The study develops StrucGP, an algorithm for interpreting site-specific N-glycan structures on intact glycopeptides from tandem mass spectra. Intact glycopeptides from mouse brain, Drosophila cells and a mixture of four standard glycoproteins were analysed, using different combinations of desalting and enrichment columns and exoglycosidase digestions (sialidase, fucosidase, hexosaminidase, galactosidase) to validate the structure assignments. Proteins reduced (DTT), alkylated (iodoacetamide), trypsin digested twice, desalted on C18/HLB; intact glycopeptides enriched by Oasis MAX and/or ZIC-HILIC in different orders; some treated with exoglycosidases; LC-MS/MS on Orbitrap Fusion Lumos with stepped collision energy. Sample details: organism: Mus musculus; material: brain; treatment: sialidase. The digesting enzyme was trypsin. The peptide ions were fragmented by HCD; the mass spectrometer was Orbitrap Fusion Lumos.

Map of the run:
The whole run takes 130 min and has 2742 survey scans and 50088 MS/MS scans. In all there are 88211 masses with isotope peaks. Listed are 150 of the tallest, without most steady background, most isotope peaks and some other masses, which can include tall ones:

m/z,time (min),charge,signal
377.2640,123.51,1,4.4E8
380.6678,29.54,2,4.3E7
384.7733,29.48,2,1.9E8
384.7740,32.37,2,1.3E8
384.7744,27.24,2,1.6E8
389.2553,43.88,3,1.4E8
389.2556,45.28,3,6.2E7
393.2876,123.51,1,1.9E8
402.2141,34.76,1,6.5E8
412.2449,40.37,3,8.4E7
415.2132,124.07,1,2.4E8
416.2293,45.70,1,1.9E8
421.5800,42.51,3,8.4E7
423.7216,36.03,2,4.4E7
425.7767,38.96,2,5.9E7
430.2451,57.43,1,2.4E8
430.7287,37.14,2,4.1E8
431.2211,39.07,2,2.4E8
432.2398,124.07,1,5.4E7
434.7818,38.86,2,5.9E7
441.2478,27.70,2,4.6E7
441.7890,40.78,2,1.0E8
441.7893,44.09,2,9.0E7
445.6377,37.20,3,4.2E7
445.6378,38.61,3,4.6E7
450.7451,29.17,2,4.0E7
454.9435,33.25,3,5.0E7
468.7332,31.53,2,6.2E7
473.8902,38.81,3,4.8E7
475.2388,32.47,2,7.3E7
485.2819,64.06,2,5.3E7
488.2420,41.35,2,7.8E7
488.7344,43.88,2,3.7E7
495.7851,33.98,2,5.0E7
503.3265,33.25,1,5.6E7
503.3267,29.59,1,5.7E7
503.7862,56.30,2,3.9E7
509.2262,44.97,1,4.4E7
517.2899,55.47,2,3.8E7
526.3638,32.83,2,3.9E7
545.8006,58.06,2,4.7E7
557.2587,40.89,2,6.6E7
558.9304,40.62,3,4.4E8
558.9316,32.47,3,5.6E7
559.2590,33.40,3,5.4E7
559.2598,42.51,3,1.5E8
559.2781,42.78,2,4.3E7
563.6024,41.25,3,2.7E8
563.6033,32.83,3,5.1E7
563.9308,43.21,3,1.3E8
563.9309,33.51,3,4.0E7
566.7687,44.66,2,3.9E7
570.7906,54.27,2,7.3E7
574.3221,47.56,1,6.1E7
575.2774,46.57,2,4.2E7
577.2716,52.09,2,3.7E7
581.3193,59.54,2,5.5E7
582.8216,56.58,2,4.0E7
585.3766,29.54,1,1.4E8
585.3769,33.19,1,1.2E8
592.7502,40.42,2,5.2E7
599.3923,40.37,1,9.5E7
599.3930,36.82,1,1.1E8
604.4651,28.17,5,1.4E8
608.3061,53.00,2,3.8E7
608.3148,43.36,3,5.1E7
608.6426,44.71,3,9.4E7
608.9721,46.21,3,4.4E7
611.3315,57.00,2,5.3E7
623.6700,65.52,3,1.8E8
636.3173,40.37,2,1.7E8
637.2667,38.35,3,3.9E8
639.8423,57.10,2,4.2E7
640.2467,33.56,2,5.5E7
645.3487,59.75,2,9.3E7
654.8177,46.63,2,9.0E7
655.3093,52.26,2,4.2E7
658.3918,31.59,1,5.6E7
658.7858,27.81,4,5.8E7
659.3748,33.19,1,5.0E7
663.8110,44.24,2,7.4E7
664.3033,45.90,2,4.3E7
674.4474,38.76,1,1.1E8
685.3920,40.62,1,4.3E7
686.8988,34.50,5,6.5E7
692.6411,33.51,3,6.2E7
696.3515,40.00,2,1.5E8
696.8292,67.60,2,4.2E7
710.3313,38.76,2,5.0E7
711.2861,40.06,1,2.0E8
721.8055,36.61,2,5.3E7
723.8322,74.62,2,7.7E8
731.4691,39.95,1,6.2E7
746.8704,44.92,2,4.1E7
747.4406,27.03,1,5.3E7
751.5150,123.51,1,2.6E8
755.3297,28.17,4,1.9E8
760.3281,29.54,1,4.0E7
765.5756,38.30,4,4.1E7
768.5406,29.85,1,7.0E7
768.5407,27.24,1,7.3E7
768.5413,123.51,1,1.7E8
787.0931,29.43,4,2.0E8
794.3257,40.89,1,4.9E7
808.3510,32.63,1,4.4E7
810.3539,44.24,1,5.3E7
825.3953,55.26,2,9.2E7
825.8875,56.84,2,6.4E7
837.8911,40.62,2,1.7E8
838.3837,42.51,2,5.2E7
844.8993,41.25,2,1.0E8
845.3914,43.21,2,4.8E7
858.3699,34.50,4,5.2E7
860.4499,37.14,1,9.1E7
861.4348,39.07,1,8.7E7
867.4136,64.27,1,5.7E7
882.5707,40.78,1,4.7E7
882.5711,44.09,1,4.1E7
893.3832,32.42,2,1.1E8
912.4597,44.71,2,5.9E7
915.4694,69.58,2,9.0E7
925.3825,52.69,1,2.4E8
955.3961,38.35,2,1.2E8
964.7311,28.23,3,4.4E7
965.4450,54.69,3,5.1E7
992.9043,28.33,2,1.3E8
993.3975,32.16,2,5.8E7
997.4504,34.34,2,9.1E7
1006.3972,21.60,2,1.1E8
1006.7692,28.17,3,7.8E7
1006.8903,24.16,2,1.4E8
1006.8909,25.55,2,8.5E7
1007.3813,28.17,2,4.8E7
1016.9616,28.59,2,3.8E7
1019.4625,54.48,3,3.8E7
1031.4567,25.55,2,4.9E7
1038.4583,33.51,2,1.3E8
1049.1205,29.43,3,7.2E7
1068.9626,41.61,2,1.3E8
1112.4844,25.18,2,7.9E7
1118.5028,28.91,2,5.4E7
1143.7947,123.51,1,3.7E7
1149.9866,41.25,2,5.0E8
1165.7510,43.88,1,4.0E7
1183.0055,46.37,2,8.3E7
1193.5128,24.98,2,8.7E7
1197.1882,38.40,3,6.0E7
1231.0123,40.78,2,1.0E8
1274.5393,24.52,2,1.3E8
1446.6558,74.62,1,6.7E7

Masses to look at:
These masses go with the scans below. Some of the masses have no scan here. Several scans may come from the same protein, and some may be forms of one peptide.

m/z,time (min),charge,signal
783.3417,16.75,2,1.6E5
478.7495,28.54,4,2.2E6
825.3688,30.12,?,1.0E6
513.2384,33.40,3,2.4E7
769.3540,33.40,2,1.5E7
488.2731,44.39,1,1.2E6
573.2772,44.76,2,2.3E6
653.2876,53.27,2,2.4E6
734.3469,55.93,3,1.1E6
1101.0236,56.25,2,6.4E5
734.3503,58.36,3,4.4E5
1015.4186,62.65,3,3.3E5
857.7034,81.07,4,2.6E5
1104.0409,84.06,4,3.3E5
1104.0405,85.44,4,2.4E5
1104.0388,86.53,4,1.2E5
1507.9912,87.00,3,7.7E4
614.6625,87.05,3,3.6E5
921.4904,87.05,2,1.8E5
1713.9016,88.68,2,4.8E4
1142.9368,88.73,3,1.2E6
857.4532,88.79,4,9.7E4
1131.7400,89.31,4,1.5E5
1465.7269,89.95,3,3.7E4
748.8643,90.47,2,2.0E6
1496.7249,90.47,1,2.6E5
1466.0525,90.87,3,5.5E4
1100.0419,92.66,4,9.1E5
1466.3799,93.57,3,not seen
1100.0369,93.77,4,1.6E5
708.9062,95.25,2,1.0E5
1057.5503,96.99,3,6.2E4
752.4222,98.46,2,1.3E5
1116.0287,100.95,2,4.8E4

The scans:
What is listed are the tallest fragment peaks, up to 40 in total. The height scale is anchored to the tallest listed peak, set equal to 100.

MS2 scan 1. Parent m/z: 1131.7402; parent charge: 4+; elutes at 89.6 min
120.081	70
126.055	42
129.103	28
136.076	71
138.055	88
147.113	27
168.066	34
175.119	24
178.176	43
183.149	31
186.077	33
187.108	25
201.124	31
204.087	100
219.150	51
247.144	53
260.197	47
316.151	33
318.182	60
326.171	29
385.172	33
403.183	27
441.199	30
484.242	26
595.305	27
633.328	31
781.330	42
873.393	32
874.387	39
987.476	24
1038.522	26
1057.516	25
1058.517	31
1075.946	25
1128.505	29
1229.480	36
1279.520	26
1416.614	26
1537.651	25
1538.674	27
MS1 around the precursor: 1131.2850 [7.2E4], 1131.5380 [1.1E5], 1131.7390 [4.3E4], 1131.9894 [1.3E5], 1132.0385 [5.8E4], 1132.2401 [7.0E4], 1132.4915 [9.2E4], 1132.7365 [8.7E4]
Labelled peaks: Imm-F 120.08; y1-H2O 129.10; Imm-Y 136.08; y1 147.11; a2 219.15; b2 247.14; y2 260.20; int(ISD) 316.15; b3 318.18; int(PID) 326.17; int(PIDD) 441.20; b6 633.33; b9 1038.52; y18²⁺ 1075.95; y9 1128.51; y20²⁺ 1229.48; y13 1538.67
Best match: FVAISDLYEPIDDGSESQVFC(+57.02)SC(+57.02)SYDATTHFETTC(+57.02)N(+0.98)DIK at M+1
Conf.: 0.90
Other candidates: none
Source protein: Rab GDP dissociation inhibitor alpha (Gdi1, P50396)

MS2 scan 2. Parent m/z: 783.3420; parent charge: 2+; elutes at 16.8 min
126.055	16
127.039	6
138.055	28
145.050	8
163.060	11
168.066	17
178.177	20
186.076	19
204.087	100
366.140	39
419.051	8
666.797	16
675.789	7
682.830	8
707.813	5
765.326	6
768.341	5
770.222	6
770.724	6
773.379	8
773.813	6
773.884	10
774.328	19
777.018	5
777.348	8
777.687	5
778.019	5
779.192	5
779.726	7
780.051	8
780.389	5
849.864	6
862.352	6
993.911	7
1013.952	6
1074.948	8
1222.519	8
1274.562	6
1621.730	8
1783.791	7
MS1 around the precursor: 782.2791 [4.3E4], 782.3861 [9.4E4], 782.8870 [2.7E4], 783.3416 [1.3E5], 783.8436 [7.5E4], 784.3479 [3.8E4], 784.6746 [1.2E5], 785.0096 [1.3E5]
Labelled peaks: y14-H2O²⁺ 666.80; y14²⁺ 675.79; b15-H2O²⁺ 707.81; precursor-H2O²⁺ 774.33; y9 862.35; y13 1222.52; b13 1274.56
Best match: NTQGTTTSSHTSASAD
Conf.: 0.80
Other candidates: none
Source protein: Microtubule-actin cross-linking factor 1, isoforms 1/2/3/4 (Macf1, Q9QXZ0), if the peptide is right

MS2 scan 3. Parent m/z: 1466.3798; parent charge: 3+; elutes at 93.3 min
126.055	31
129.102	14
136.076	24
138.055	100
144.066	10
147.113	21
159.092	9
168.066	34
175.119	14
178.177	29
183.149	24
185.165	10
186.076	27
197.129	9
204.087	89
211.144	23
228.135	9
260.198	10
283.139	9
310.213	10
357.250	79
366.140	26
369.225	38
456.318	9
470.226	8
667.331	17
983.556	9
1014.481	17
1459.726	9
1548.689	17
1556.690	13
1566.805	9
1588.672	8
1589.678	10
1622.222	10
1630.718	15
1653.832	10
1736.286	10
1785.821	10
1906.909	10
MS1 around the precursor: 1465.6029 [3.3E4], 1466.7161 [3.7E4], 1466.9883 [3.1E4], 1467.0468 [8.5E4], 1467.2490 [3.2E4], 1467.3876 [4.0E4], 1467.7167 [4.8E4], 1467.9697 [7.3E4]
Labelled peaks: y1-H2O 129.10; Imm-Y 136.08; y1 147.11; b2 228.14; y2 260.20; y3 357.25; y4 456.32
Best match: LNQ(+0.98)ATVTSN(+0.98)RPGLFYGQC(+57.02)SEIC(+57.02)GSNHSFMPIVLEMVPLK
Conf.: 0.10
Other candidates: LNQ(+0.98)ATVTSNRPGLFYGQ(+0.98)C(+57.02)SEIC(+57.02)GSNHSFMPIVLEMVPLK - 0.10; LNQ(+0.98)ATVTSNRPGLFYGQC(+57.02)SEIC(+57.02)GSN(+0.98)HSFMPIVLEMVPLK - 0.05; LNQATVTSNRPGLFYGQ(+0.98)C(+57.02)SEIC(+57.02)GSN(+0.98)HSFMPIVLEMVPLK - 0.05
Source protein: Cytochrome c oxidase subunit 2 (Mtco2, P00405), if the peptide is right

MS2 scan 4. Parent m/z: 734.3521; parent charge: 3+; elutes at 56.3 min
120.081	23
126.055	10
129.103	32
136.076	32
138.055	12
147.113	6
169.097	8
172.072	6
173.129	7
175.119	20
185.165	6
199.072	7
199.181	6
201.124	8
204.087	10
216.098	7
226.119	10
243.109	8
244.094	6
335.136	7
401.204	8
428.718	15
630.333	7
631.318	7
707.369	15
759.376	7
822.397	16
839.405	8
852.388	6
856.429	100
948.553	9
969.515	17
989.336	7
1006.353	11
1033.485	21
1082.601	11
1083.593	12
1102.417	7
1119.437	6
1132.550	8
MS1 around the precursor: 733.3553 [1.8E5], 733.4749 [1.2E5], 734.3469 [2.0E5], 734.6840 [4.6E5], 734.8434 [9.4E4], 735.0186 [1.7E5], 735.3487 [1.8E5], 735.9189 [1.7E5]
Labelled peaks: y1 175.12; b2-NH3 199.07; b2 216.10; int(PQ) 226.12; int(QN) 243.11; y7²⁺ 428.72; y5 631.32; y6 759.38; y7-NH3 839.41; y7 856.43; y8 969.52; b9-NH3 989.34; b9 1006.35; y9 1082.60; b10-NH3 1102.42; b10 1119.44
Best match: NTNDAN(+0.98)SC(+57.02)QIIIPQNQVN(+0.98)R
Conf.: 0.15
Other candidates: NTN(+0.98)DANSC(+57.02)QIIIPQNQVN(+0.98)R - 0.10; NTNDAN(+0.98)SC(+57.02)QIIIPQNQ(+0.98)VNR - 0.10; NTNDANSC(+57.02)Q(+0.98)IIIPQNQVN(+0.98)R - 0.05
Source protein: Rab GDP dissociation inhibitor alpha (Gdi1, P50396) (or a close relative), if the peptide is right

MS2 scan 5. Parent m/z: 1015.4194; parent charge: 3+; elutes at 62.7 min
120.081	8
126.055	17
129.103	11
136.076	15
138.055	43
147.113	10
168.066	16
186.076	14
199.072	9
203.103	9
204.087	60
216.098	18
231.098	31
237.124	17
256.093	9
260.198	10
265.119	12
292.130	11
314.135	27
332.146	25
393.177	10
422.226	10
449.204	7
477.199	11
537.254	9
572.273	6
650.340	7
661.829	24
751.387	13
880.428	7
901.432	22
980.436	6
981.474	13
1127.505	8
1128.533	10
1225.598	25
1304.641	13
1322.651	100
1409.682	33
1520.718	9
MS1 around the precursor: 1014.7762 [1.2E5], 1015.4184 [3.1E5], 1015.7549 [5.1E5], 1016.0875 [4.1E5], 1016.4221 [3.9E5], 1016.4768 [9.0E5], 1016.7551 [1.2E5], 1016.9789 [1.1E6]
Labelled peaks: Imm-F 120.08; y1-H2O 129.10; Imm-Y 136.08; y1 147.11; b3-H2O 256.09; y2 260.20; y8 980.44; y9 1127.51
Best match: GSESQVFC(+57.02)SC(+57.02)SYDATTHFETTC(+57.02)NDIK
Conf.: 0.60
Other candidates: none
Source protein: Rab GDP dissociation inhibitor alpha (Gdi1, P50396), if the peptide is right

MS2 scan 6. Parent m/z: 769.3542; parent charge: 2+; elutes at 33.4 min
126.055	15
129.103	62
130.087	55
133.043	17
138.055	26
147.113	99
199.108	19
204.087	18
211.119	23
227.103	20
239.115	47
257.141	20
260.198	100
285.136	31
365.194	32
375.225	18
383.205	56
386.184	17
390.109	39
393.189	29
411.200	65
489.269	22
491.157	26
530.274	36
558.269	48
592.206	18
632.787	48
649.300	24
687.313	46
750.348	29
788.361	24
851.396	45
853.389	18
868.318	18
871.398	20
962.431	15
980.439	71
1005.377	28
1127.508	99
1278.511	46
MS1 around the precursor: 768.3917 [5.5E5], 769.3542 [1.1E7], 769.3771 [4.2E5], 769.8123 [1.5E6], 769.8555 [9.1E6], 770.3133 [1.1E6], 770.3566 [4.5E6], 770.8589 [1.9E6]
Labelled peaks: y1-H2O 129.10; y1-NH3 130.09; Imm-C(cam) 133.04; y1 147.11; int(TH-CO) 211.12; int(TH) 239.12; int(HF-CO) 257.14; y2 260.20; int(HF) 285.14; y3 375.23; a4 383.21; int(THF) 386.18; int(C(+57.02)ND) 390.11; b4-H2O 393.19; b4 411.20; y4 489.27; int(TC(+57.02)ND) 491.16; a5 530.27; b5 558.27; y10²⁺ 632.79; y5 649.30; b6 687.31; y6 750.35; b7 788.36; y7 851.40; b8-H2O 871.40; y8-H2O 962.43; y8 980.44; y9 1127.51; b11 1278.51
Best match: ATTHFETTC(+57.02)NDIK
Conf.: 0.99
Other candidates: none
Source protein: Rab GDP dissociation inhibitor alpha (Gdi1, P50396)

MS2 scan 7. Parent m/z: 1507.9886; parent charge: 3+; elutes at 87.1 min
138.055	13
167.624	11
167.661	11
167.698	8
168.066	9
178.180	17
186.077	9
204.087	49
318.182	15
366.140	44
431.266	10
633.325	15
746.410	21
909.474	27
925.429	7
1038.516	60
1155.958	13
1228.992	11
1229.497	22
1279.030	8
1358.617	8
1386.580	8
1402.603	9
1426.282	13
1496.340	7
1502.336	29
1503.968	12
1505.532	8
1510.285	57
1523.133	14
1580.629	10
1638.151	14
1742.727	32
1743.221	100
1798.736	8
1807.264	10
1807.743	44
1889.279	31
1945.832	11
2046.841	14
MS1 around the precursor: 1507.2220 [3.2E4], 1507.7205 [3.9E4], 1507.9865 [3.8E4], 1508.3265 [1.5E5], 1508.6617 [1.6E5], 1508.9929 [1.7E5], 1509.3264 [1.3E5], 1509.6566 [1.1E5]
Labelled peaks: b3 318.18; b4 431.27; b6 633.33; b7 746.41; b8 909.47; b9 1038.52; y20²⁺ 1228.99; y20²⁺ M+1 1229.50; y30²⁺ 1742.73; y30²⁺ M+1 1743.22
Best match: FVAISDLYEPIDDGSESQVFC(+57.02)SC(+57.02)SYDATTHFETTC(+57.02)NDIK
Conf.: 0.60
Other candidates: none
Source protein: Rab GDP dissociation inhibitor alpha (Gdi1, P50396), if the peptide is right

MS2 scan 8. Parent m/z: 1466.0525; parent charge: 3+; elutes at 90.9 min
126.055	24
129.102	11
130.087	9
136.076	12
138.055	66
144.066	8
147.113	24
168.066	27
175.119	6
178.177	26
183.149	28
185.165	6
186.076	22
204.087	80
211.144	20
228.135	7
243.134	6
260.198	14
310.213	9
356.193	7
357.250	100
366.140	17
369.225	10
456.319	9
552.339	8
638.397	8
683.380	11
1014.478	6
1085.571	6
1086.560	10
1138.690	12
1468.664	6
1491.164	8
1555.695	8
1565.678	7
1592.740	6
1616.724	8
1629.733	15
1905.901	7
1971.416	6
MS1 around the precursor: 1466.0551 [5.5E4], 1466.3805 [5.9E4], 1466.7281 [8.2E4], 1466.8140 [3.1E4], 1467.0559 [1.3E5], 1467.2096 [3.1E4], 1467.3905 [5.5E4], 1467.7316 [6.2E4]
Labelled peaks: y1-H2O 129.10; y1-NH3 130.09; Imm-Y 136.08; y1 147.11; b2 228.14; y2 260.20; int(PIV) 310.21; b3 356.19; y3 357.25; y4 456.32; int(PIVLE) 552.34; int(PIVLEM) 683.38; b10 1085.57; y19²⁺ 1086.56; y10 1138.69; b28-NH3²⁺ 1555.70; b29²⁺ 1629.73
Best match: LNQATVTSNRPGLFYGQ(+0.98)C(+57.02)SEIC(+57.02)GSNHSFMPIVLEMVPLK
Conf.: 0.35
Other candidates: LNQATVTSNRPGLFYGQC(+57.02)SEIC(+57.02)GSN(+0.98)HSFMPIVLEMVPLK - 0.10; LNQATVTSN(+0.98)RPGLFYGQC(+57.02)SEIC(+57.02)GSNHSFMPIVLEMVPLK - 0.05
Source protein: Cytochrome c oxidase subunit 2 (Mtco2, P00405), if the peptide is right

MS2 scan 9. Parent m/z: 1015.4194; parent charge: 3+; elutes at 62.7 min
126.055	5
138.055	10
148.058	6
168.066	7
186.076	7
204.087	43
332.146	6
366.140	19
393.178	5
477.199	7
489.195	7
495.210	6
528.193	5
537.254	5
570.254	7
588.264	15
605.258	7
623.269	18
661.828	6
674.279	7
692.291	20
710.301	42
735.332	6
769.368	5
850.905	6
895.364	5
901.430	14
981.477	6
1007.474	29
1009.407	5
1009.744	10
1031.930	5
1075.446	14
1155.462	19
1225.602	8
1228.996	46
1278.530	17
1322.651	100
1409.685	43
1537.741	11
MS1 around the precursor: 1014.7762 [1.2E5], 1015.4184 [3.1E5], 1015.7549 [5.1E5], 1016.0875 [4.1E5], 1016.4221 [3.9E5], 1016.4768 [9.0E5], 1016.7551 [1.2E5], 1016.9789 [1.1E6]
Labelled peaks: int(ETT) 332.15; b5 489.20; b6-H2O 570.25; b6 588.26; b7 735.33; b8 895.36; precursor-H2O³⁺ 1009.41; precursor-NH3³⁺ 1009.74; y17²⁺ 1031.93; y18²⁺ 1075.45; y19²⁺ 1155.46; y20²⁺ 1229.00; y21²⁺ 1278.53
Best match: GSESQVFC(+57.02)SC(+57.02)SYDATTHFETTC(+57.02)NDIK
Conf.: 0.60
Other candidates: none
Source protein: Rab GDP dissociation inhibitor alpha (Gdi1, P50396), if the peptide is right

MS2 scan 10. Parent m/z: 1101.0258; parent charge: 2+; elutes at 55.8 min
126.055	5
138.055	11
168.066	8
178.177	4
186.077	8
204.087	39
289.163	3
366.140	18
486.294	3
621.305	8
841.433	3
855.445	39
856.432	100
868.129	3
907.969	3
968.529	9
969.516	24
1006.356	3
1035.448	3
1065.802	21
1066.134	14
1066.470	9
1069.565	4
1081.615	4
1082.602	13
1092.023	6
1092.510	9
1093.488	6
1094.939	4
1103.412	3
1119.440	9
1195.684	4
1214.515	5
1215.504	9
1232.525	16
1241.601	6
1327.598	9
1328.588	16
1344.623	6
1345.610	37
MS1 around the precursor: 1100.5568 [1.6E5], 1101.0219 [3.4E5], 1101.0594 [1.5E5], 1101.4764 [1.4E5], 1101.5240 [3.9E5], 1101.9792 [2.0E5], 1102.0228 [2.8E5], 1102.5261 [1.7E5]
Labelled peaks: y2 289.16; y7 856.43; y8 969.52; b9 1006.36; y9 1082.60; precursor-H2O²⁺ 1092.02; precursor-NH3²⁺ 1092.51; b10 1119.44; y10 1195.68; b11-H2O 1214.52; b11-NH3 1215.50; b11 1232.53; b12-H2O 1327.60; b12-NH3 1328.59; b12 1345.61
Best match: N(+0.98)TNDANSC(+57.02)QIIIPQNQ(+0.98)VNR
Conf.: 0.15
Other candidates: N(+0.98)TNDANSC(+57.02)QIIIPQN(+0.98)QVNR - 0.10; N(+0.98)TNDANSC(+57.02)QIIIPQ(+0.98)NQVNR - 0.10; NTNDAN(+0.98)SC(+57.02)QIIIPQNQ(+0.98)VNR - 0.05
Source protein: Rab GDP dissociation inhibitor alpha (Gdi1, P50396) (or a close relative), if the peptide is right

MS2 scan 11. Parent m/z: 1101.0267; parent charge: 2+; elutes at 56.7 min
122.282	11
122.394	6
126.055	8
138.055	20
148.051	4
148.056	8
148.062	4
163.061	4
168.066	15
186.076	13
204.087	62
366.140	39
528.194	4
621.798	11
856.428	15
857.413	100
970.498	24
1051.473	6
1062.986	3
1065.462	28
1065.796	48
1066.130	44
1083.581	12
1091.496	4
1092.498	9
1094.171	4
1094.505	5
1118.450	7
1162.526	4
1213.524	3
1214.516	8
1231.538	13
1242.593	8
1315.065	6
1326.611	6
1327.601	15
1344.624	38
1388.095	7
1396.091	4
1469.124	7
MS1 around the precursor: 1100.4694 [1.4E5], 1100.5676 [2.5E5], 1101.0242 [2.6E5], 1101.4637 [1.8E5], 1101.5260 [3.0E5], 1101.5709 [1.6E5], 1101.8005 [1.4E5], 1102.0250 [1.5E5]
Labelled peaks: y7 857.41; y8 970.50; y9 1083.58; precursor-NH3²⁺ 1092.50; b10 1118.45; b11-H2O 1213.52; b11-NH3 1214.52; b11 1231.54; b12-H2O 1326.61; b12-NH3 1327.60; b12 1344.62
Best match: NTNDANSC(+57.02)QIIIPQNQVN(+0.98)R(+0.98)
Conf.: 0.10
Other candidates: NTNDANSC(+57.02)QIIIPQNQ(+0.98)VNR(+0.98) - 0.10; NTNDANSC(+57.02)QIIIPQN(+0.98)QVNR(+0.98) - 0.10; NTNDANSC(+57.02)QIIIPQ(+0.98)NQVNR(+0.98) - 0.10
Source protein: Rab GDP dissociation inhibitor alpha (Gdi1, P50396) (or a close relative), if the peptide is right

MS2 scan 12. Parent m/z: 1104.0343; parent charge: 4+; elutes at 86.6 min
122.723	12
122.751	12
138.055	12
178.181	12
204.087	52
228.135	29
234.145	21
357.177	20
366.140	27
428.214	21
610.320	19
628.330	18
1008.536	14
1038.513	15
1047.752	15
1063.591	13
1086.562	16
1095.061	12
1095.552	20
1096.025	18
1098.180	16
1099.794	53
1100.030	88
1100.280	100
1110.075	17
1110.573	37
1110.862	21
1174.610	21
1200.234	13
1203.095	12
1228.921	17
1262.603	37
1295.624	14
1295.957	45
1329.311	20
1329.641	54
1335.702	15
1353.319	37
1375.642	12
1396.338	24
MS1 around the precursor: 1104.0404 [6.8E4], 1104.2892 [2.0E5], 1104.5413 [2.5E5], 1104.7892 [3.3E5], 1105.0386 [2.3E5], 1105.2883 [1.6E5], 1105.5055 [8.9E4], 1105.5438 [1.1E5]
Labelled peaks: b2 228.14; b3 357.18; b4 428.21; b6-H2O 610.32; b6 628.33; y18²⁺ 1038.51; b10 1086.56; y19²⁺ 1095.06; precursor-NH3⁴⁺ 1099.79; y21²⁺ 1203.10; y32³⁺ 1228.92; y33³⁺ 1262.60; y34³⁺ 1295.62; y34³⁺ M+1 1295.96; y35³⁺ 1329.31; y35³⁺ M+1 1329.64; b13-H2O 1335.70; y24²⁺ 1375.64
Best match: LNQ(+0.98)ATVTSNRPGLFYGQC(+57.02)SEIC(+57.02)GSN(+0.98)HSFM(+15.99)PIVLEMVPLK
Conf.: 0.40
Other candidates: LNQ(+0.98)ATVTSNRPGLFYGQC(+57.02)SEIC(+57.02)GSN(+0.98)HSFMPIVLEM(+15.99)VPLK - 0.40
Source protein: Cytochrome c oxidase subunit 2 (Mtco2, P00405), if the peptide is right

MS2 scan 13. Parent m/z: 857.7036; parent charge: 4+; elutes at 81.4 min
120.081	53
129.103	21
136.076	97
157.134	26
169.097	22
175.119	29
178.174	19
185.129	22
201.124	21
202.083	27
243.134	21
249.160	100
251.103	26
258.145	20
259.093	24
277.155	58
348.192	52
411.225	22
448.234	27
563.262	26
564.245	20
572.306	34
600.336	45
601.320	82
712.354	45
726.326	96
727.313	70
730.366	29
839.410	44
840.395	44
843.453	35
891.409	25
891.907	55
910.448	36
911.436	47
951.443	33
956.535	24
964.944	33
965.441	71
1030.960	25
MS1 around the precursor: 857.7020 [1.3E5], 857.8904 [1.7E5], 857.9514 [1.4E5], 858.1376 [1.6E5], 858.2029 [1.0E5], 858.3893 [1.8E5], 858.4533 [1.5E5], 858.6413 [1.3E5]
Labelled peaks: y1-H2O 129.10; Imm-Y 136.08; a2 249.16; y2-H2O 258.15; b2 277.16; b3 348.19; int(EPAL) 411.23; y5 601.32; y6-H2O 712.35; y6 730.37; y7 843.45; y8 956.54
Best match: YIAIASTTVETAEPEKEVEPALELLEPIDQ(+0.98)K
Conf.: 0.55
Other candidates: none
Source protein: Rab GDP dissociation inhibitor alpha (Gdi1, P50396), if the peptide is right

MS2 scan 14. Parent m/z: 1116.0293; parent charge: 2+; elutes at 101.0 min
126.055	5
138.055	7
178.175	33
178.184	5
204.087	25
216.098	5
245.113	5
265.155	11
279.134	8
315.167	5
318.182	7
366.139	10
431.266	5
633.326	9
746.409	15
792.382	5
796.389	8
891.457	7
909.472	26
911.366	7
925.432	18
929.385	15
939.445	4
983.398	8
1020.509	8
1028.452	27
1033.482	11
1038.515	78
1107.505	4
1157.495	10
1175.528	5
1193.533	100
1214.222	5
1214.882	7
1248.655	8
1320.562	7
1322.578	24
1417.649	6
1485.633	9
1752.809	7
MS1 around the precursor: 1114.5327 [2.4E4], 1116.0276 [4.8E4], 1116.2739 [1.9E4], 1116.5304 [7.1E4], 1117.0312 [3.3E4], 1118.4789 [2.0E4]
Labelled peaks: int(SQ) 216.10; y2 265.16; int(SQV) 315.17; b3 318.18; b4 431.27; b6 633.33; b7 746.41; b8-H2O 891.46; b8 909.47; y9 983.40; b9-H2O 1020.51; b9 1038.52; precursor-NH3²⁺ 1107.51; y11-H2O 1175.53; y11 1193.53; b11 1248.66; y12 1322.58; y13 1485.63
Best match: FVAISDLYEPIDDGSESQVF
Conf.: 0.90
Other candidates: none
Source protein: Rab GDP dissociation inhibitor alpha (Gdi1, P50396)

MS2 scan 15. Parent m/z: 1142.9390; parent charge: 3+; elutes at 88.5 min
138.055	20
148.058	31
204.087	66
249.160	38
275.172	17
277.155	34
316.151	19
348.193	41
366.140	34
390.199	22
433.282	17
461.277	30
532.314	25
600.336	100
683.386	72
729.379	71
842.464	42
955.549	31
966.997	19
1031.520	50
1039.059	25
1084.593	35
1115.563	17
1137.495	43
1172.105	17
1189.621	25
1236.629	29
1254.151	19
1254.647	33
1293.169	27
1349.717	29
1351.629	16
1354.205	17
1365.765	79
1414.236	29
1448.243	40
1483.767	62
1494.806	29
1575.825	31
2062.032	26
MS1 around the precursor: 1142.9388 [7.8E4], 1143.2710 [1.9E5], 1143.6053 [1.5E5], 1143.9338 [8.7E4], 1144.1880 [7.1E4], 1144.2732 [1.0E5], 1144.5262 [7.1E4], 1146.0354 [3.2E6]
Labelled peaks: a2 249.16; y2 275.17; b2 277.16; b3 348.19; y3 390.20; a4 433.28; b4 461.28; b5 532.31; y5 600.34; y12²⁺ 683.39; y6 729.38; y7 842.46; y8 955.55; b18²⁺ 967.00; b19²⁺ 1031.52; y18²⁺ 1039.06; y9 1084.59; b21²⁺ 1115.56; b22²⁺ 1172.11; y21²⁺ 1189.62; b23²⁺ 1236.63; y22²⁺ 1254.15; y22²⁺ M+1 1254.65; b24²⁺ 1293.17; b25²⁺ 1349.72; y24²⁺ 1354.21; y12 1365.77; b26²⁺ 1414.24; y26²⁺ 1448.24; y27²⁺ 1483.77; y13 1494.81; y29²⁺ 1575.83; b19 2062.03
Best match: YIAIASTTVETAEPEKEVEPALELLEPIDQK
Conf.: 0.99
Other candidates: none
Source protein: Rab GDP dissociation inhibitor alpha (Gdi1, P50396)

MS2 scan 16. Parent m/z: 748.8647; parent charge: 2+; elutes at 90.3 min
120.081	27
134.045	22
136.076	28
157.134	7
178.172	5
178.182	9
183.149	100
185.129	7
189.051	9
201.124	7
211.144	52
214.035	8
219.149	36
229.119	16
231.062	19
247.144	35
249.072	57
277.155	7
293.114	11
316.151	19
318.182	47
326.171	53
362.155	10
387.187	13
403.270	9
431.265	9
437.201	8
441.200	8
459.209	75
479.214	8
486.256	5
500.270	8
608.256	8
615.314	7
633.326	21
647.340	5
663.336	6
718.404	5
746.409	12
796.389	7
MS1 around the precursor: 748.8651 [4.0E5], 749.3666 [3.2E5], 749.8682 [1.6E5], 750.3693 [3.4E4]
Compared with scan 14, this peptide measures about 734.33 Da lighter. Recurring here: scan 14's b3, b4, b6 and b7. Shifted by that mass: that scan's y9 to 249.07 (y2 here), y11 to 459.21 (y4 here).
Labelled peaks: Imm-F 120.08; y1 134.05; Imm-Y 136.08; int(AI-CO) 157.13; int(PI-CO) 183.15; int(AI) 185.13; int(IS) 201.12; int(PI) 211.14; a2 219.15; int(DL) 229.12; y2-H2O 231.06; b2 247.14; y2 249.07; int(LY) 277.16; int(YE) 293.11; int(ISD) 316.15; b3 318.18; int(PID) 326.17; y3 362.16; int(AISD) 387.19; a4 403.27; b4 431.27; y4-H2O 441.20; y4 459.21; int(SDLY) 479.21; b6-H2O 615.31; b6 633.33; b7 746.41
Best match: FVAISDLYEPIDD
Conf.: 0.99
Other candidates: none
Source protein: Rab GDP dissociation inhibitor alpha (Gdi1, P50396)

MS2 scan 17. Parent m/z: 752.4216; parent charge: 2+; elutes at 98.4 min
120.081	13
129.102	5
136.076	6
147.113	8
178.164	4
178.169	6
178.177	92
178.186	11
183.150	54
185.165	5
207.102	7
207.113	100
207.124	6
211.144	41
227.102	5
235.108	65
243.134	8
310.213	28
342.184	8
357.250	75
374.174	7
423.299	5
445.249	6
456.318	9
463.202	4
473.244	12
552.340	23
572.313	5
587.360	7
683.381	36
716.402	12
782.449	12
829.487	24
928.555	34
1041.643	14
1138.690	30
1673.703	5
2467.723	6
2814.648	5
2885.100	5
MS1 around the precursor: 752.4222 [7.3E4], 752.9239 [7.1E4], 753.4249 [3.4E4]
Labelled peaks: Imm-F 120.08; y1-H2O 129.10; y1 147.11; int(PI-CO) 183.15; a2 207.11; int(PI) 211.14; b2 235.11; int(LE) 243.13; int(PIV) 310.21; int(MPI) 342.18; y3 357.25; int(LEM) 374.17; int(PIVL) 423.30; y4 456.32; b4 463.20; int(VLEM) 473.24; int(PIVLE) 552.34; y5 587.36; int(PIVLEM) 683.38; y6 716.40; y7 829.49; y8 928.56; y9 1041.64; y10 1138.69
Best match: SFMPIVLEMVPLK
Conf.: 0.99
Other candidates: none
Source protein: Cytochrome c oxidase subunit 2 (Mtco2, P00405)

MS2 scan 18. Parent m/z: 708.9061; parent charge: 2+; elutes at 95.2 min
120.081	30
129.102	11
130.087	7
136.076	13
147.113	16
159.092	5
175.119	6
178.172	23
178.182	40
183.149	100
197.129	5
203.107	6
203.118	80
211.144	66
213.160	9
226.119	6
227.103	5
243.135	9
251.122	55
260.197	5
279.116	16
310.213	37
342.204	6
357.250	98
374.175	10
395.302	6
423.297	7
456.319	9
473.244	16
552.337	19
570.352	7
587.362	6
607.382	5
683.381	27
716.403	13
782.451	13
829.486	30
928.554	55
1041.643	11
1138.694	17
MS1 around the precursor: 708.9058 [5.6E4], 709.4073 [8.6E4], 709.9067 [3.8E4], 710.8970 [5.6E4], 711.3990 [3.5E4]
Relative to scan 17, the neutral mass is about 87.03 Da lighter. The peaks in common include that scan's y3, y4, y5, y6, y7, y8, y9 and y10.
Labelled peaks: Imm-F 120.08; y1-H2O 129.10; y1-NH3 130.09; y1 147.11; int(PI-CO) 183.15; int(VP) 197.13; int(PI) 211.14; int(IV) 213.16; int(LE) 243.14; a2 251.12; y2 260.20; b2 279.12; int(PIV) 310.21; int(VLE) 342.20; y3 357.25; int(LEM) 374.18; int(PIVL) 423.30; y4 456.32; int(VLEM) 473.24; int(PIVLE) 552.34; y5 587.36; int(PIVLEM) 683.38; y6 716.40; y7 829.49; y8 928.55; y9 1041.64; y10 1138.69
Best match: FMPIVLEMVPLK
Conf.: 0.99
Other candidates: none
Source protein: Cytochrome c oxidase subunit 2 (Mtco2, P00405)

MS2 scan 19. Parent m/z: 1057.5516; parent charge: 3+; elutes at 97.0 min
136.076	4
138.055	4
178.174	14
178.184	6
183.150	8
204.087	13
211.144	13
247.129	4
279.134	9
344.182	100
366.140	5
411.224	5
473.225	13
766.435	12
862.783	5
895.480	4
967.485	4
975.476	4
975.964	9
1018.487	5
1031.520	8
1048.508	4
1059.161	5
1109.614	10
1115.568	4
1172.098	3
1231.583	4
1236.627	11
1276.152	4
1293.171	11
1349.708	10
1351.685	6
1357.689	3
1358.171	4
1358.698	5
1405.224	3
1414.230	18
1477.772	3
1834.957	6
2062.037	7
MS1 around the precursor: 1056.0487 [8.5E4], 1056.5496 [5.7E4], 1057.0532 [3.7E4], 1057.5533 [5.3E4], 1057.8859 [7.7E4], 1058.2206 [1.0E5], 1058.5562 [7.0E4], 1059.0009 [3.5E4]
Relative to scan 15, this peptide measures about 256.16 Da lighter. Recurring here: that scan's b19, b19²⁺, b21²⁺, b22²⁺, b23²⁺, b24²⁺, b25²⁺ and b26²⁺. Moved by the same mass: scan 15's y5 to 344.18 (y3 here), y6 to 473.23 (y4 here), y12 to 1109.61 (y10 here).
Labelled peaks: Imm-Y 136.08; int(PI-CO) 183.15; int(PI) 211.14; y2 247.13; y3 344.18; int(EPAL) 411.22; y4 473.23; b19²⁺ 1031.52; y10 1109.61; b21²⁺ 1115.57; b22²⁺ 1172.10; b23²⁺ 1236.63; b24²⁺ 1293.17; b25²⁺ 1349.71; b26-H2O²⁺ 1405.22; b26²⁺ 1414.23; b19 2062.04
Best match: YIAIASTTVETAEPEKEVEPALELLEPID
Conf.: 0.90
Other candidates: none
Source protein: Rab GDP dissociation inhibitor alpha (Gdi1, P50396)

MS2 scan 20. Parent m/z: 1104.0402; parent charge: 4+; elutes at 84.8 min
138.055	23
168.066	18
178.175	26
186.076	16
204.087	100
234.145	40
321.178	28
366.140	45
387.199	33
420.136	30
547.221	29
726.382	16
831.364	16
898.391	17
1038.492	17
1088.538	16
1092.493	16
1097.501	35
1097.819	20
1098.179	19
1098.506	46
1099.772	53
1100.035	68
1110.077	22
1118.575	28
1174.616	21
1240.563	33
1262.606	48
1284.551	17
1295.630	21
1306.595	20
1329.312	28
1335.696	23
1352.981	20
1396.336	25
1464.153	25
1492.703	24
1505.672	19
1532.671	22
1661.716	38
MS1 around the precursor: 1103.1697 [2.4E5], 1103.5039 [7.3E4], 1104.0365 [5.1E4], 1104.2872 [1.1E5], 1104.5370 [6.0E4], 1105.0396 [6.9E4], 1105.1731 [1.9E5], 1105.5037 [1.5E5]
Labelled peaks: y33³⁺ 1262.61; y34³⁺ 1295.63; y35³⁺ 1329.31; y36³⁺ 1352.98
Best match: LNQATVTSNRPGLFYGQC(+57.02)SEIC(+57.02)GSN(+0.98)HSFMPIVLEM(+15.99)VPLK at M+1
Conf.: 0.30
Other candidates: none
Source protein: Cytochrome c oxidase subunit 2 (Mtco2, P00405), if the peptide is right

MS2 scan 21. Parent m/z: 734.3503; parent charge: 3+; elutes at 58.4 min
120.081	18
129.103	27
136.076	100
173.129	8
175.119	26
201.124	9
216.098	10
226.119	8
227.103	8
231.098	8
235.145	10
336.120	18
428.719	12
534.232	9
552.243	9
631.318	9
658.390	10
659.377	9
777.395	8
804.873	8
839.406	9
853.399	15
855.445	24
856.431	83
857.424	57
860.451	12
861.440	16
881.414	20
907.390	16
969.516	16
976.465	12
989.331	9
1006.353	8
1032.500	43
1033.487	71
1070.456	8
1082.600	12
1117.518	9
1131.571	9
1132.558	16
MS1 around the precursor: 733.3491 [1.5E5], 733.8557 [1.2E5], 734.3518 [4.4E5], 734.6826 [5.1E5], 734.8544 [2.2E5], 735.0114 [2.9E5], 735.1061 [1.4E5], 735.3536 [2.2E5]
Labelled peaks: y1 175.12; b2 216.10; y7²⁺ 428.72; y5 631.32; y13-NH3²⁺ 777.40; y7-NH3 839.41; y7 856.43; y8 969.52; b9-NH3 989.33; b9 1006.35; y9 1082.60
Best match: NTNDAN(+0.98)SC(+57.02)QIIIPQNQVN(+0.98)R
Conf.: 0.10
Other candidates: NTN(+0.98)DANSC(+57.02)QIIIPQNQVN(+0.98)R - 0.10; NTNDANSC(+57.02)Q(+0.98)IIIPQNQVN(+0.98)R - 0.10; NTNDAN(+0.98)SC(+57.02)QIIIPQN(+0.98)QVNR - 0.10
Source protein: Rab GDP dissociation inhibitor alpha (Gdi1, P50396) (or a close relative), if the peptide is right

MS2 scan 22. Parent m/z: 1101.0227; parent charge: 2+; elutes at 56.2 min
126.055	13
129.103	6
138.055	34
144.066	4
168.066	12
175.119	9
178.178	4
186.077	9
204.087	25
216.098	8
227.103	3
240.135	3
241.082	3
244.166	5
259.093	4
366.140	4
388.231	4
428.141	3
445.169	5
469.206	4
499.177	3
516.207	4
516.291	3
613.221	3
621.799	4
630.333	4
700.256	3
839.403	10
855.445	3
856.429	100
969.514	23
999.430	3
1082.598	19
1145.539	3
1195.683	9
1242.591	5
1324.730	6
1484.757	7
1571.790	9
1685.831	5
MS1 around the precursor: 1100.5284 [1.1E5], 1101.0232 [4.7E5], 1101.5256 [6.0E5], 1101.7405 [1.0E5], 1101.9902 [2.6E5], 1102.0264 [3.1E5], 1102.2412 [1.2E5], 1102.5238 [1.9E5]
Labelled peaks: y1 175.12; b2 216.10; int(PQ(+0.98)) 227.10; y3 388.23; b4-NH3 428.14; b4 445.17; int(PQ(+0.98)NQ) 469.21; b5-NH3 499.18; b5 516.21; y4 516.29; b6-NH3 613.22; y5 630.33; b7-NH3 700.26; y7-NH3 839.40; y7 856.43; y8 969.51; y9 1082.60; y10 1195.68; y11 1324.73; y12 1484.76; y13 1571.79; y14 1685.83
Best match: NTNDANSC(+57.02)Q(+0.98)IIIPQ(+0.98)NQVNR
Conf.: 0.95
Other candidates: none
Source protein: Rab GDP dissociation inhibitor alpha (Gdi1, P50396) (or a close relative)

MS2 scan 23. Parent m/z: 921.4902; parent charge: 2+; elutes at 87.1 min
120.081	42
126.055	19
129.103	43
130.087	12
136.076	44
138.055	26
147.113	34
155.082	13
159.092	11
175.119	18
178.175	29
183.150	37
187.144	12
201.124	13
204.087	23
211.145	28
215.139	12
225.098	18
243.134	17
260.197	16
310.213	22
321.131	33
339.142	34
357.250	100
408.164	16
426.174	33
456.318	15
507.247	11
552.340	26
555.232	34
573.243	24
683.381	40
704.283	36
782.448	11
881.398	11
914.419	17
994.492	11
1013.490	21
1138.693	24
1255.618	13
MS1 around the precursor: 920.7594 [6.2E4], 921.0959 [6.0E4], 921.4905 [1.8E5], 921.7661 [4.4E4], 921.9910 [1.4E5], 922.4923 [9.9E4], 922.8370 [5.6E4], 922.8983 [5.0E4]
Compared with scan 17, this peptide measures about 338.14 Da heavier. Shared peaks include scan 17's y1, y3, y4 and y10. Moved by the same mass: that scan's b2 to 573.24 (b5 here).
Labelled peaks: Imm-F 120.08; y1-H2O 129.10; y1-NH3 130.09; y1 147.11; int(PI-CO) 183.15; int(PI) 211.15; int(LE-CO) 215.14; int(HS) 225.10; int(LE) 243.13; y2 260.20; int(PIV) 310.21; b3-H2O 321.13; b3 339.14; y3 357.25; b4-H2O 408.16; b4 426.17; y4 456.32; b9²⁺ 507.25; int(PIVLE) 552.34; b5-H2O 555.23; b5 573.24; int(PIVLEM) 683.38; b6 704.28; b8 914.42; b9 1013.49; y10 1138.69; b11 1255.62
Best match: SNHSFMPIVLEMVPLK
Conf.: 0.99
Other candidates: none
Source protein: Cytochrome c oxidase subunit 2 (Mtco2, P00405)

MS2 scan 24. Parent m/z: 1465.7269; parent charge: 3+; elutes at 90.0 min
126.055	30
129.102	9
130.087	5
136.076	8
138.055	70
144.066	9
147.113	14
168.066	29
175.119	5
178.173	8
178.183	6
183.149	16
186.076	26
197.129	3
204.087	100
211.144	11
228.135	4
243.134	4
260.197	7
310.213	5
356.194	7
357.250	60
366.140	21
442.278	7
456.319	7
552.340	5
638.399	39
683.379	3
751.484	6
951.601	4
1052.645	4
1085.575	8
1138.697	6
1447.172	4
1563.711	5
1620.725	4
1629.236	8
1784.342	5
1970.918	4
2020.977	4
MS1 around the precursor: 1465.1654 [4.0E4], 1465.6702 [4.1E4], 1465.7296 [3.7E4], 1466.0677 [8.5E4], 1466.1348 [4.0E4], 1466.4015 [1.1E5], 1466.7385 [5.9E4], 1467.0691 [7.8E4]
Against scan 23, the neutral mass is about 2553.19 Da heavier. Shared peaks include scan 23's y1, y2, y3, y4 and y10.
Labelled peaks: y1-H2O 129.10; y1-NH3 130.09; Imm-Y 136.08; y1 147.11; b2 228.14; y2 260.20; int(PIV) 310.21; b3 356.19; y3 357.25; y4 456.32; int(PIVLE) 552.34; int(PIVLEM) 683.38; b10 1085.58; y10 1138.70; b28²⁺ 1563.71; b29-NH3²⁺ 1620.73; b29²⁺ 1629.24
Best match: LNQATVTSNRPGLFYGQC(+57.02)SEIC(+57.02)GSNHSFMPIVLEMVPLK
Conf.: 0.60
Other candidates: none
Source protein: Cytochrome c oxidase subunit 2 (Mtco2, P00405), if the peptide is right

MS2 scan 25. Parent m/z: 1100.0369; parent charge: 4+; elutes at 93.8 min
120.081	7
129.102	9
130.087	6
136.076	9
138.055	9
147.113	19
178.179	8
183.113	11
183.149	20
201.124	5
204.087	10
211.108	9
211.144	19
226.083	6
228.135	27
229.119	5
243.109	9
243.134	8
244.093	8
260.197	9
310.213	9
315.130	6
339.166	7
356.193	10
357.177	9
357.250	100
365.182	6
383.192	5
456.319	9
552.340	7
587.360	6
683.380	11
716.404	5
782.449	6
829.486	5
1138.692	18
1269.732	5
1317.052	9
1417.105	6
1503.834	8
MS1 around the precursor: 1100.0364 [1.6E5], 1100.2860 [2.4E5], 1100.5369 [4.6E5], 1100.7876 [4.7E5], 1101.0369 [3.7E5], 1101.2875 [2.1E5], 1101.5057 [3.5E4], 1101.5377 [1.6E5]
Labelled peaks: Imm-F 120.08; y1-H2O 129.10; y1-NH3 130.09; Imm-Y 136.08; y1 147.11; int(TV-H2O) 183.11; int(PI-CO) 183.15; int(TV) 201.12; b2-NH3 211.11; int(PI) 211.14; b2 228.14; int(EI) 243.13; int(NQ(+0.98)) 244.09; y2 260.20; int(PIV) 310.21; int(NQ(+0.98)A) 315.13; b3-H2O 339.17; b3 357.18; y3 357.25; y4 456.32; int(PIVLE) 552.34; y5 587.36; int(PIVLEM) 683.38; y6 716.40; y7 829.49; y10 1138.69; y11 1269.73; y13 1503.83
Best match: LNQ(+0.98)ATVTSNRPGLFYGQ(+0.98)C(+57.02)SEIC(+57.02)GSNHSFMPIVLEMVPLK
Conf.: 0.15
Other candidates: LNQ(+0.98)ATVTSN(+0.98)RPGLFYGQC(+57.02)SEIC(+57.02)GSNHSFMPIVLEMVPLK - 0.15; LNQATVTSN(+0.98)RPGLFYGQ(+0.98)C(+57.02)SEIC(+57.02)GSNHSFMPIVLEMVPLK - 0.10; LNQ(+0.98)ATVTSNRPGLFYGQC(+57.02)SEIC(+57.02)GSN(+0.98)HSFMPIVLEMVPLK - 0.10
Source protein: Cytochrome c oxidase subunit 2 (Mtco2, P00405), if the peptide is right

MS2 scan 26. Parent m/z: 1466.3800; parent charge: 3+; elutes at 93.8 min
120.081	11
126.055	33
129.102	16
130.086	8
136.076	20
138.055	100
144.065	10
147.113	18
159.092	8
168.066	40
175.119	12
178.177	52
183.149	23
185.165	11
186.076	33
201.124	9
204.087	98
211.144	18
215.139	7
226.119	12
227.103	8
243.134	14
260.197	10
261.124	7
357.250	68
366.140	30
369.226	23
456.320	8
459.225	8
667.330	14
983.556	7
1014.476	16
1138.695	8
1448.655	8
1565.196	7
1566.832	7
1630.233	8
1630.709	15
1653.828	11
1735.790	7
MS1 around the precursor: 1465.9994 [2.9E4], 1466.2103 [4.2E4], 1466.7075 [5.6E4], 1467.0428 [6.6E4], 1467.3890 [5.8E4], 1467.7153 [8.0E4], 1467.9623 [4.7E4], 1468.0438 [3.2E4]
Labelled peaks: Imm-F 120.08; y1-H2O 129.10; y1-NH3 130.09; Imm-Y 136.08; y1 147.11; a2 201.12; y2 260.20; y3 357.25; y4 456.32; y10 1138.70; b29²⁺ 1630.23
Best match: LN(+0.98)QATVTSN(+0.98)RPGLFYGQC(+57.02)SEIC(+57.02)GSNHSFMPIVLEMVPLK
Conf.: 0.05
Other candidates: LN(+0.98)Q(+0.98)ATVTSNRPGLFYGQC(+57.02)SEIC(+57.02)GSNHSFMPIVLEMVPLK - 0.05; LN(+0.98)QATVTSNRPGLFYGQ(+0.98)C(+57.02)SEIC(+57.02)GSNHSFMPIVLEMVPLK - 0.05; LN(+0.98)QATVTSNRPGLFYGQC(+57.02)SEIC(+57.02)GSN(+0.98)HSFMPIVLEMVPLK - 0.05
Source protein: Cytochrome c oxidase subunit 2 (Mtco2, P00405), if the peptide is right

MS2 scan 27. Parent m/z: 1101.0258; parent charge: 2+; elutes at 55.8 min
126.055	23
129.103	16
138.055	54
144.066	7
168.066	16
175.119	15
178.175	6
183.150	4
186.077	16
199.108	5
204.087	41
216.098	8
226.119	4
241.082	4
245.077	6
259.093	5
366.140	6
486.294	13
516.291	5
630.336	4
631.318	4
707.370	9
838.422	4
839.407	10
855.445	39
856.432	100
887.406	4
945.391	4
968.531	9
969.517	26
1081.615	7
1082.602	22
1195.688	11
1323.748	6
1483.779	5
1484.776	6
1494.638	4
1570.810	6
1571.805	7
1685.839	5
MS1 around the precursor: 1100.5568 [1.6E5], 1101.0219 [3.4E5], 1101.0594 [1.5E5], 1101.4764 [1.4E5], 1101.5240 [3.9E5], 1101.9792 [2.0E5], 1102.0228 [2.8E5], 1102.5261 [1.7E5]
Labelled peaks: y1 175.12; b2 216.10; int(PQ) 226.12; y4 516.29; y5 631.32; y7-NH3 839.41; y7 856.43; y8 969.52; y9 1082.60; y10 1195.69; y11 1323.75; y12 1483.78; y12 M+1 1484.78; y13 1570.81; y13 M+1 1571.81; y14 1685.84
Best match: NTNDAN(+0.98)SC(+57.02)QIIIPQN(+0.98)QVNR
Conf.: 0.45
Other candidates: NTNDAN(+0.98)SC(+57.02)QIIIPQ(+0.98)NQVNR - 0.30
Source protein: Rab GDP dissociation inhibitor alpha (Gdi1, P50396) (or a close relative), if the peptide is right

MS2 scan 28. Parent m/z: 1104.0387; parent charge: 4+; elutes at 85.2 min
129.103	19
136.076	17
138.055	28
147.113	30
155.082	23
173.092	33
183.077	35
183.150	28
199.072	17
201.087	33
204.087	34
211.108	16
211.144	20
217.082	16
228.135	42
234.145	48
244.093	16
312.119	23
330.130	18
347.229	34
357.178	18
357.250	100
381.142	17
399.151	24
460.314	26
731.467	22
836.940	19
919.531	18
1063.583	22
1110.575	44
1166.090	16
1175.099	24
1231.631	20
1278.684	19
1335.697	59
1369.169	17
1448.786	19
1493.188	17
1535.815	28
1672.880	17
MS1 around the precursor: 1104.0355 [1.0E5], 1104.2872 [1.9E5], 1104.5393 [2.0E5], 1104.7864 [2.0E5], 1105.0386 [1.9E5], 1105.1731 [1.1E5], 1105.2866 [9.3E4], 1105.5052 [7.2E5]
Labelled peaks: y1-H2O 129.10; Imm-Y 136.08; y1 147.11; b2-NH3 211.11; b2 228.14; b3 357.18; y3 357.25; b13-H2O 1335.70
Best match: LNQ(+0.98)ATVTSNRPGLFYGQC(+57.02)SEIC(+57.02)GSNHSFMPIVLEM(+15.99)VPLK at M+1
Conf.: 0.20
Other candidates: LNQ(+0.98)ATVTSN(+0.98)RPGLFYGQC(+57.02)SEIC(+57.02)GSNHSFM(+15.99)PIVLEMVPLK - 0.10; LNQ(+0.98)ATVTSNRPGLFYGQ(+0.98)C(+57.02)SEIC(+57.02)GSNHSFMPIVLEM(+15.99)VPLK - 0.10; LNQ(+0.98)ATVTSNRPGLFYGQC(+57.02)SEIC(+57.02)GSN(+0.98)HSFMPIVLEM(+15.99)VPLK - 0.05
Source protein: Cytochrome c oxidase subunit 2 (Mtco2, P00405), if the peptide is right

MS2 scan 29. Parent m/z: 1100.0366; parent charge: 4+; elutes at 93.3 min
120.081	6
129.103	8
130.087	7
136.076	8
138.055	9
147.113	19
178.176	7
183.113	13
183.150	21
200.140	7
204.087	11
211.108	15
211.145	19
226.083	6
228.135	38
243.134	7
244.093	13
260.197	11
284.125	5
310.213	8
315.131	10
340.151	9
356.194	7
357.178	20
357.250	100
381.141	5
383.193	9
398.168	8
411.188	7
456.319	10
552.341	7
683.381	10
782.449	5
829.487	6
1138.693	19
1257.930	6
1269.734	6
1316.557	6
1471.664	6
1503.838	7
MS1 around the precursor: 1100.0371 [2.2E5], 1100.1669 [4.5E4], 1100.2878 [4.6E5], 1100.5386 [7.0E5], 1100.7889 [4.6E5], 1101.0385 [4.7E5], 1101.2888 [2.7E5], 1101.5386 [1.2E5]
Labelled peaks: Imm-F 120.08; y1-H2O 129.10; y1-NH3 130.09; Imm-Y 136.08; y1 147.11; int(PI-CO) 183.15; a2 200.14; b2-NH3 211.11; int(PI) 211.15; b2 228.14; int(EI) 243.13; int(NQ(+0.98)) 244.09; y2 260.20; int(PIV) 310.21; int(NQ(+0.98)A) 315.13; b3-NH3 340.15; b3 357.18; y3 357.25; b4-NH3 411.19; y4 456.32; int(PIVLE) 552.34; int(PIVLEM) 683.38; y7 829.49; y10 1138.69; y11 1269.73; y13 1503.84
Best match: LNQ(+0.98)ATVTSNRPGLFYGQ(+0.98)C(+57.02)SEIC(+57.02)GSNHSFMPIVLEMVPLK
Conf.: 0.30
Other candidates: LNQ(+0.98)ATVTSN(+0.98)RPGLFYGQC(+57.02)SEIC(+57.02)GSNHSFMPIVLEMVPLK - 0.30; LNQ(+0.98)ATVTSNRPGLFYGQC(+57.02)SEIC(+57.02)GSN(+0.98)HSFMPIVLEMVPLK - 0.25
Source protein: Cytochrome c oxidase subunit 2 (Mtco2, P00405), if the peptide is right

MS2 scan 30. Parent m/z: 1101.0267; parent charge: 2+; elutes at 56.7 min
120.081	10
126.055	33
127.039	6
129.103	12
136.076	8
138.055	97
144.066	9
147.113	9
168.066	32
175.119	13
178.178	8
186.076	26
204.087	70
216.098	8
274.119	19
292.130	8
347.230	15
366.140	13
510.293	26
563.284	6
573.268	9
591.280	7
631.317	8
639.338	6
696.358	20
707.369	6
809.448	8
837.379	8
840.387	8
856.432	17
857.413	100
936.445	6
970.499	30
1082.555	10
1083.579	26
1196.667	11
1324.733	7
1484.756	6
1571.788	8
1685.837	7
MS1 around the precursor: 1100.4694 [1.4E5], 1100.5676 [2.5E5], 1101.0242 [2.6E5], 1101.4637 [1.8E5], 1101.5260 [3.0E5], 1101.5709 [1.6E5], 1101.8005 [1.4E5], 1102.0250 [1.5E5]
Labelled peaks: y1 175.12; b2 216.10; y5 631.32; y7-NH3 840.39; y7 857.41; y16²⁺ 936.45; y8 970.50; y9 1083.58; y10 1196.67; y11 1324.73; y12 1484.76; y13 1571.79; y14 1685.84
Best match: NTNDANSC(+57.02)QIIIPQ(+0.98)NQVN(+0.98)R
Conf.: 0.45
Other candidates: NTNDANSC(+57.02)QIIIPQ(+0.98)NQ(+0.98)VNR - 0.25; NTNDANSC(+57.02)QIIIPQ(+0.98)N(+0.98)QVNR - 0.20
Source protein: Rab GDP dissociation inhibitor alpha (Gdi1, P50396) (or a close relative)

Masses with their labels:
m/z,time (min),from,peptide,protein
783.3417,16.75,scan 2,NTQGTTTSSHTSASAD (uncertain),"Macf1, if the peptide is right"
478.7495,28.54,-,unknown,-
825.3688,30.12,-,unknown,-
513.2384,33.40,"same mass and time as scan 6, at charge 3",ATTHFETTC(+57.02)NDIK,Gdi1
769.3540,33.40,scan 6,ATTHFETTC(+57.02)NDIK,Gdi1
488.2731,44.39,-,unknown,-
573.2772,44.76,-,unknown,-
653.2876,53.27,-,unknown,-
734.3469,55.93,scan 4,NTNDAN(+0.98)SC(+57.02)QIIIPQNQVN(+0.98)R (only a guess),"Gdi1 (or a close relative), if the peptide is right"
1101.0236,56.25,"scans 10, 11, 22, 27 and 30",NTNDANSC(+57.02)Q(+0.98)IIIPQ(+0.98)NQVNR,Gdi1 (or a close relative)
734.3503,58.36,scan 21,NTNDAN(+0.98)SC(+57.02)QIIIPQNQVN(+0.98)R (only a guess),"Gdi1 (or a close relative), if the peptide is right"
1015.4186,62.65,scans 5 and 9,GSESQVFC(+57.02)SC(+57.02)SYDATTHFETTC(+57.02)NDIK (uncertain),"Gdi1, if the peptide is right"
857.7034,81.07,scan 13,YIAIASTTVETAEPEKEVEPALELLEPIDQ(+0.98)K (uncertain),"Gdi1, if the peptide is right"
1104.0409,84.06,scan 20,LNQATVTSNRPGLFYGQC(+57.02)SEIC(+57.02)GSN(+0.98)HSFMPIVLEM(+15.99)VPLK at M+1 (only a guess),"Mtco2, if the peptide is right"
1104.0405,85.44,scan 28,LNQ(+0.98)ATVTSNRPGLFYGQC(+57.02)SEIC(+57.02)GSNHSFMPIVLEM(+15.99)VPLK at M+1 (only a guess),"Mtco2, if the peptide is right"
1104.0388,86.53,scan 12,LNQ(+0.98)ATVTSNRPGLFYGQC(+57.02)SEIC(+57.02)GSN(+0.98)HSFM(+15.99)PIVLEMVPLK (only a guess),"Mtco2, if the peptide is right"
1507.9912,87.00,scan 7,FVAISDLYEPIDDGSESQVFC(+57.02)SC(+57.02)SYDATTHFETTC(+57.02)NDIK (uncertain),"Gdi1, if the peptide is right"
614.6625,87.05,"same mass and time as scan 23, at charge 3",SNHSFMPIVLEMVPLK,Mtco2
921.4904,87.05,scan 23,SNHSFMPIVLEMVPLK,Mtco2
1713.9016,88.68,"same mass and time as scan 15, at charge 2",YIAIASTTVETAEPEKEVEPALELLEPIDQK,Gdi1
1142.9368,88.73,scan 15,YIAIASTTVETAEPEKEVEPALELLEPIDQK,Gdi1
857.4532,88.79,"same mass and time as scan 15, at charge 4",YIAIASTTVETAEPEKEVEPALELLEPIDQK,Gdi1
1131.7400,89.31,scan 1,FVAISDLYEPIDDGSESQVFC(+57.02)SC(+57.02)SYDATTHFETTC(+57.02)N(+0.98)DIK at M+1,Gdi1
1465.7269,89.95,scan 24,LNQATVTSNRPGLFYGQC(+57.02)SEIC(+57.02)GSNHSFMPIVLEMVPLK (uncertain),"Mtco2, if the peptide is right"
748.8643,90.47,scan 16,FVAISDLYEPIDD,Gdi1
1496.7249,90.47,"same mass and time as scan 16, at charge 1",FVAISDLYEPIDD,Gdi1
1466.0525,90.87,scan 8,LNQATVTSNRPGLFYGQ(+0.98)C(+57.02)SEIC(+57.02)GSNHSFMPIVLEMVPLK (only a guess),"Mtco2, if the peptide is right"
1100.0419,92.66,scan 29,LNQ(+0.98)ATVTSNRPGLFYGQ(+0.98)C(+57.02)SEIC(+57.02)GSNHSFMPIVLEMVPLK (only a guess),"Mtco2, if the peptide is right"
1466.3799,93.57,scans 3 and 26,LNQ(+0.98)ATVTSN(+0.98)RPGLFYGQC(+57.02)SEIC(+57.02)GSNHSFMPIVLEMVPLK (only a guess),"Mtco2, if the peptide is right"
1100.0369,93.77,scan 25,LNQ(+0.98)ATVTSNRPGLFYGQ(+0.98)C(+57.02)SEIC(+57.02)GSNHSFMPIVLEMVPLK (only a guess),"Mtco2, if the peptide is right"
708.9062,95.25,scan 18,FMPIVLEMVPLK,Mtco2
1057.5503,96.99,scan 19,YIAIASTTVETAEPEKEVEPALELLEPID,Gdi1
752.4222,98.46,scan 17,SFMPIVLEMVPLK,Mtco2
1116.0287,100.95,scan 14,FVAISDLYEPIDDGSESQVF,Gdi1

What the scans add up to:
- Scans 1, 6, 14, 15, 16, 19, 22 and 30: 7 peptides of Rab GDP dissociation inhibitor alpha (Gdi1, P50396). These scans cover residues 310-328 and 349-418 of its 447 residues. 1 of the peptides could also come from a close relative. Scans 4, 5, 7, 9, 10, 11, 13, 21 and 27 may belong here too.
- Scans 17, 18 and 23: 3 peptides of Cytochrome c oxidase subunit 2 (Mtco2, P00405). These scans cover residues 202-217 of its 227 residues. Scans 3, 8, 12, 20, 24, 25, 26, 28 and 29 may belong here too.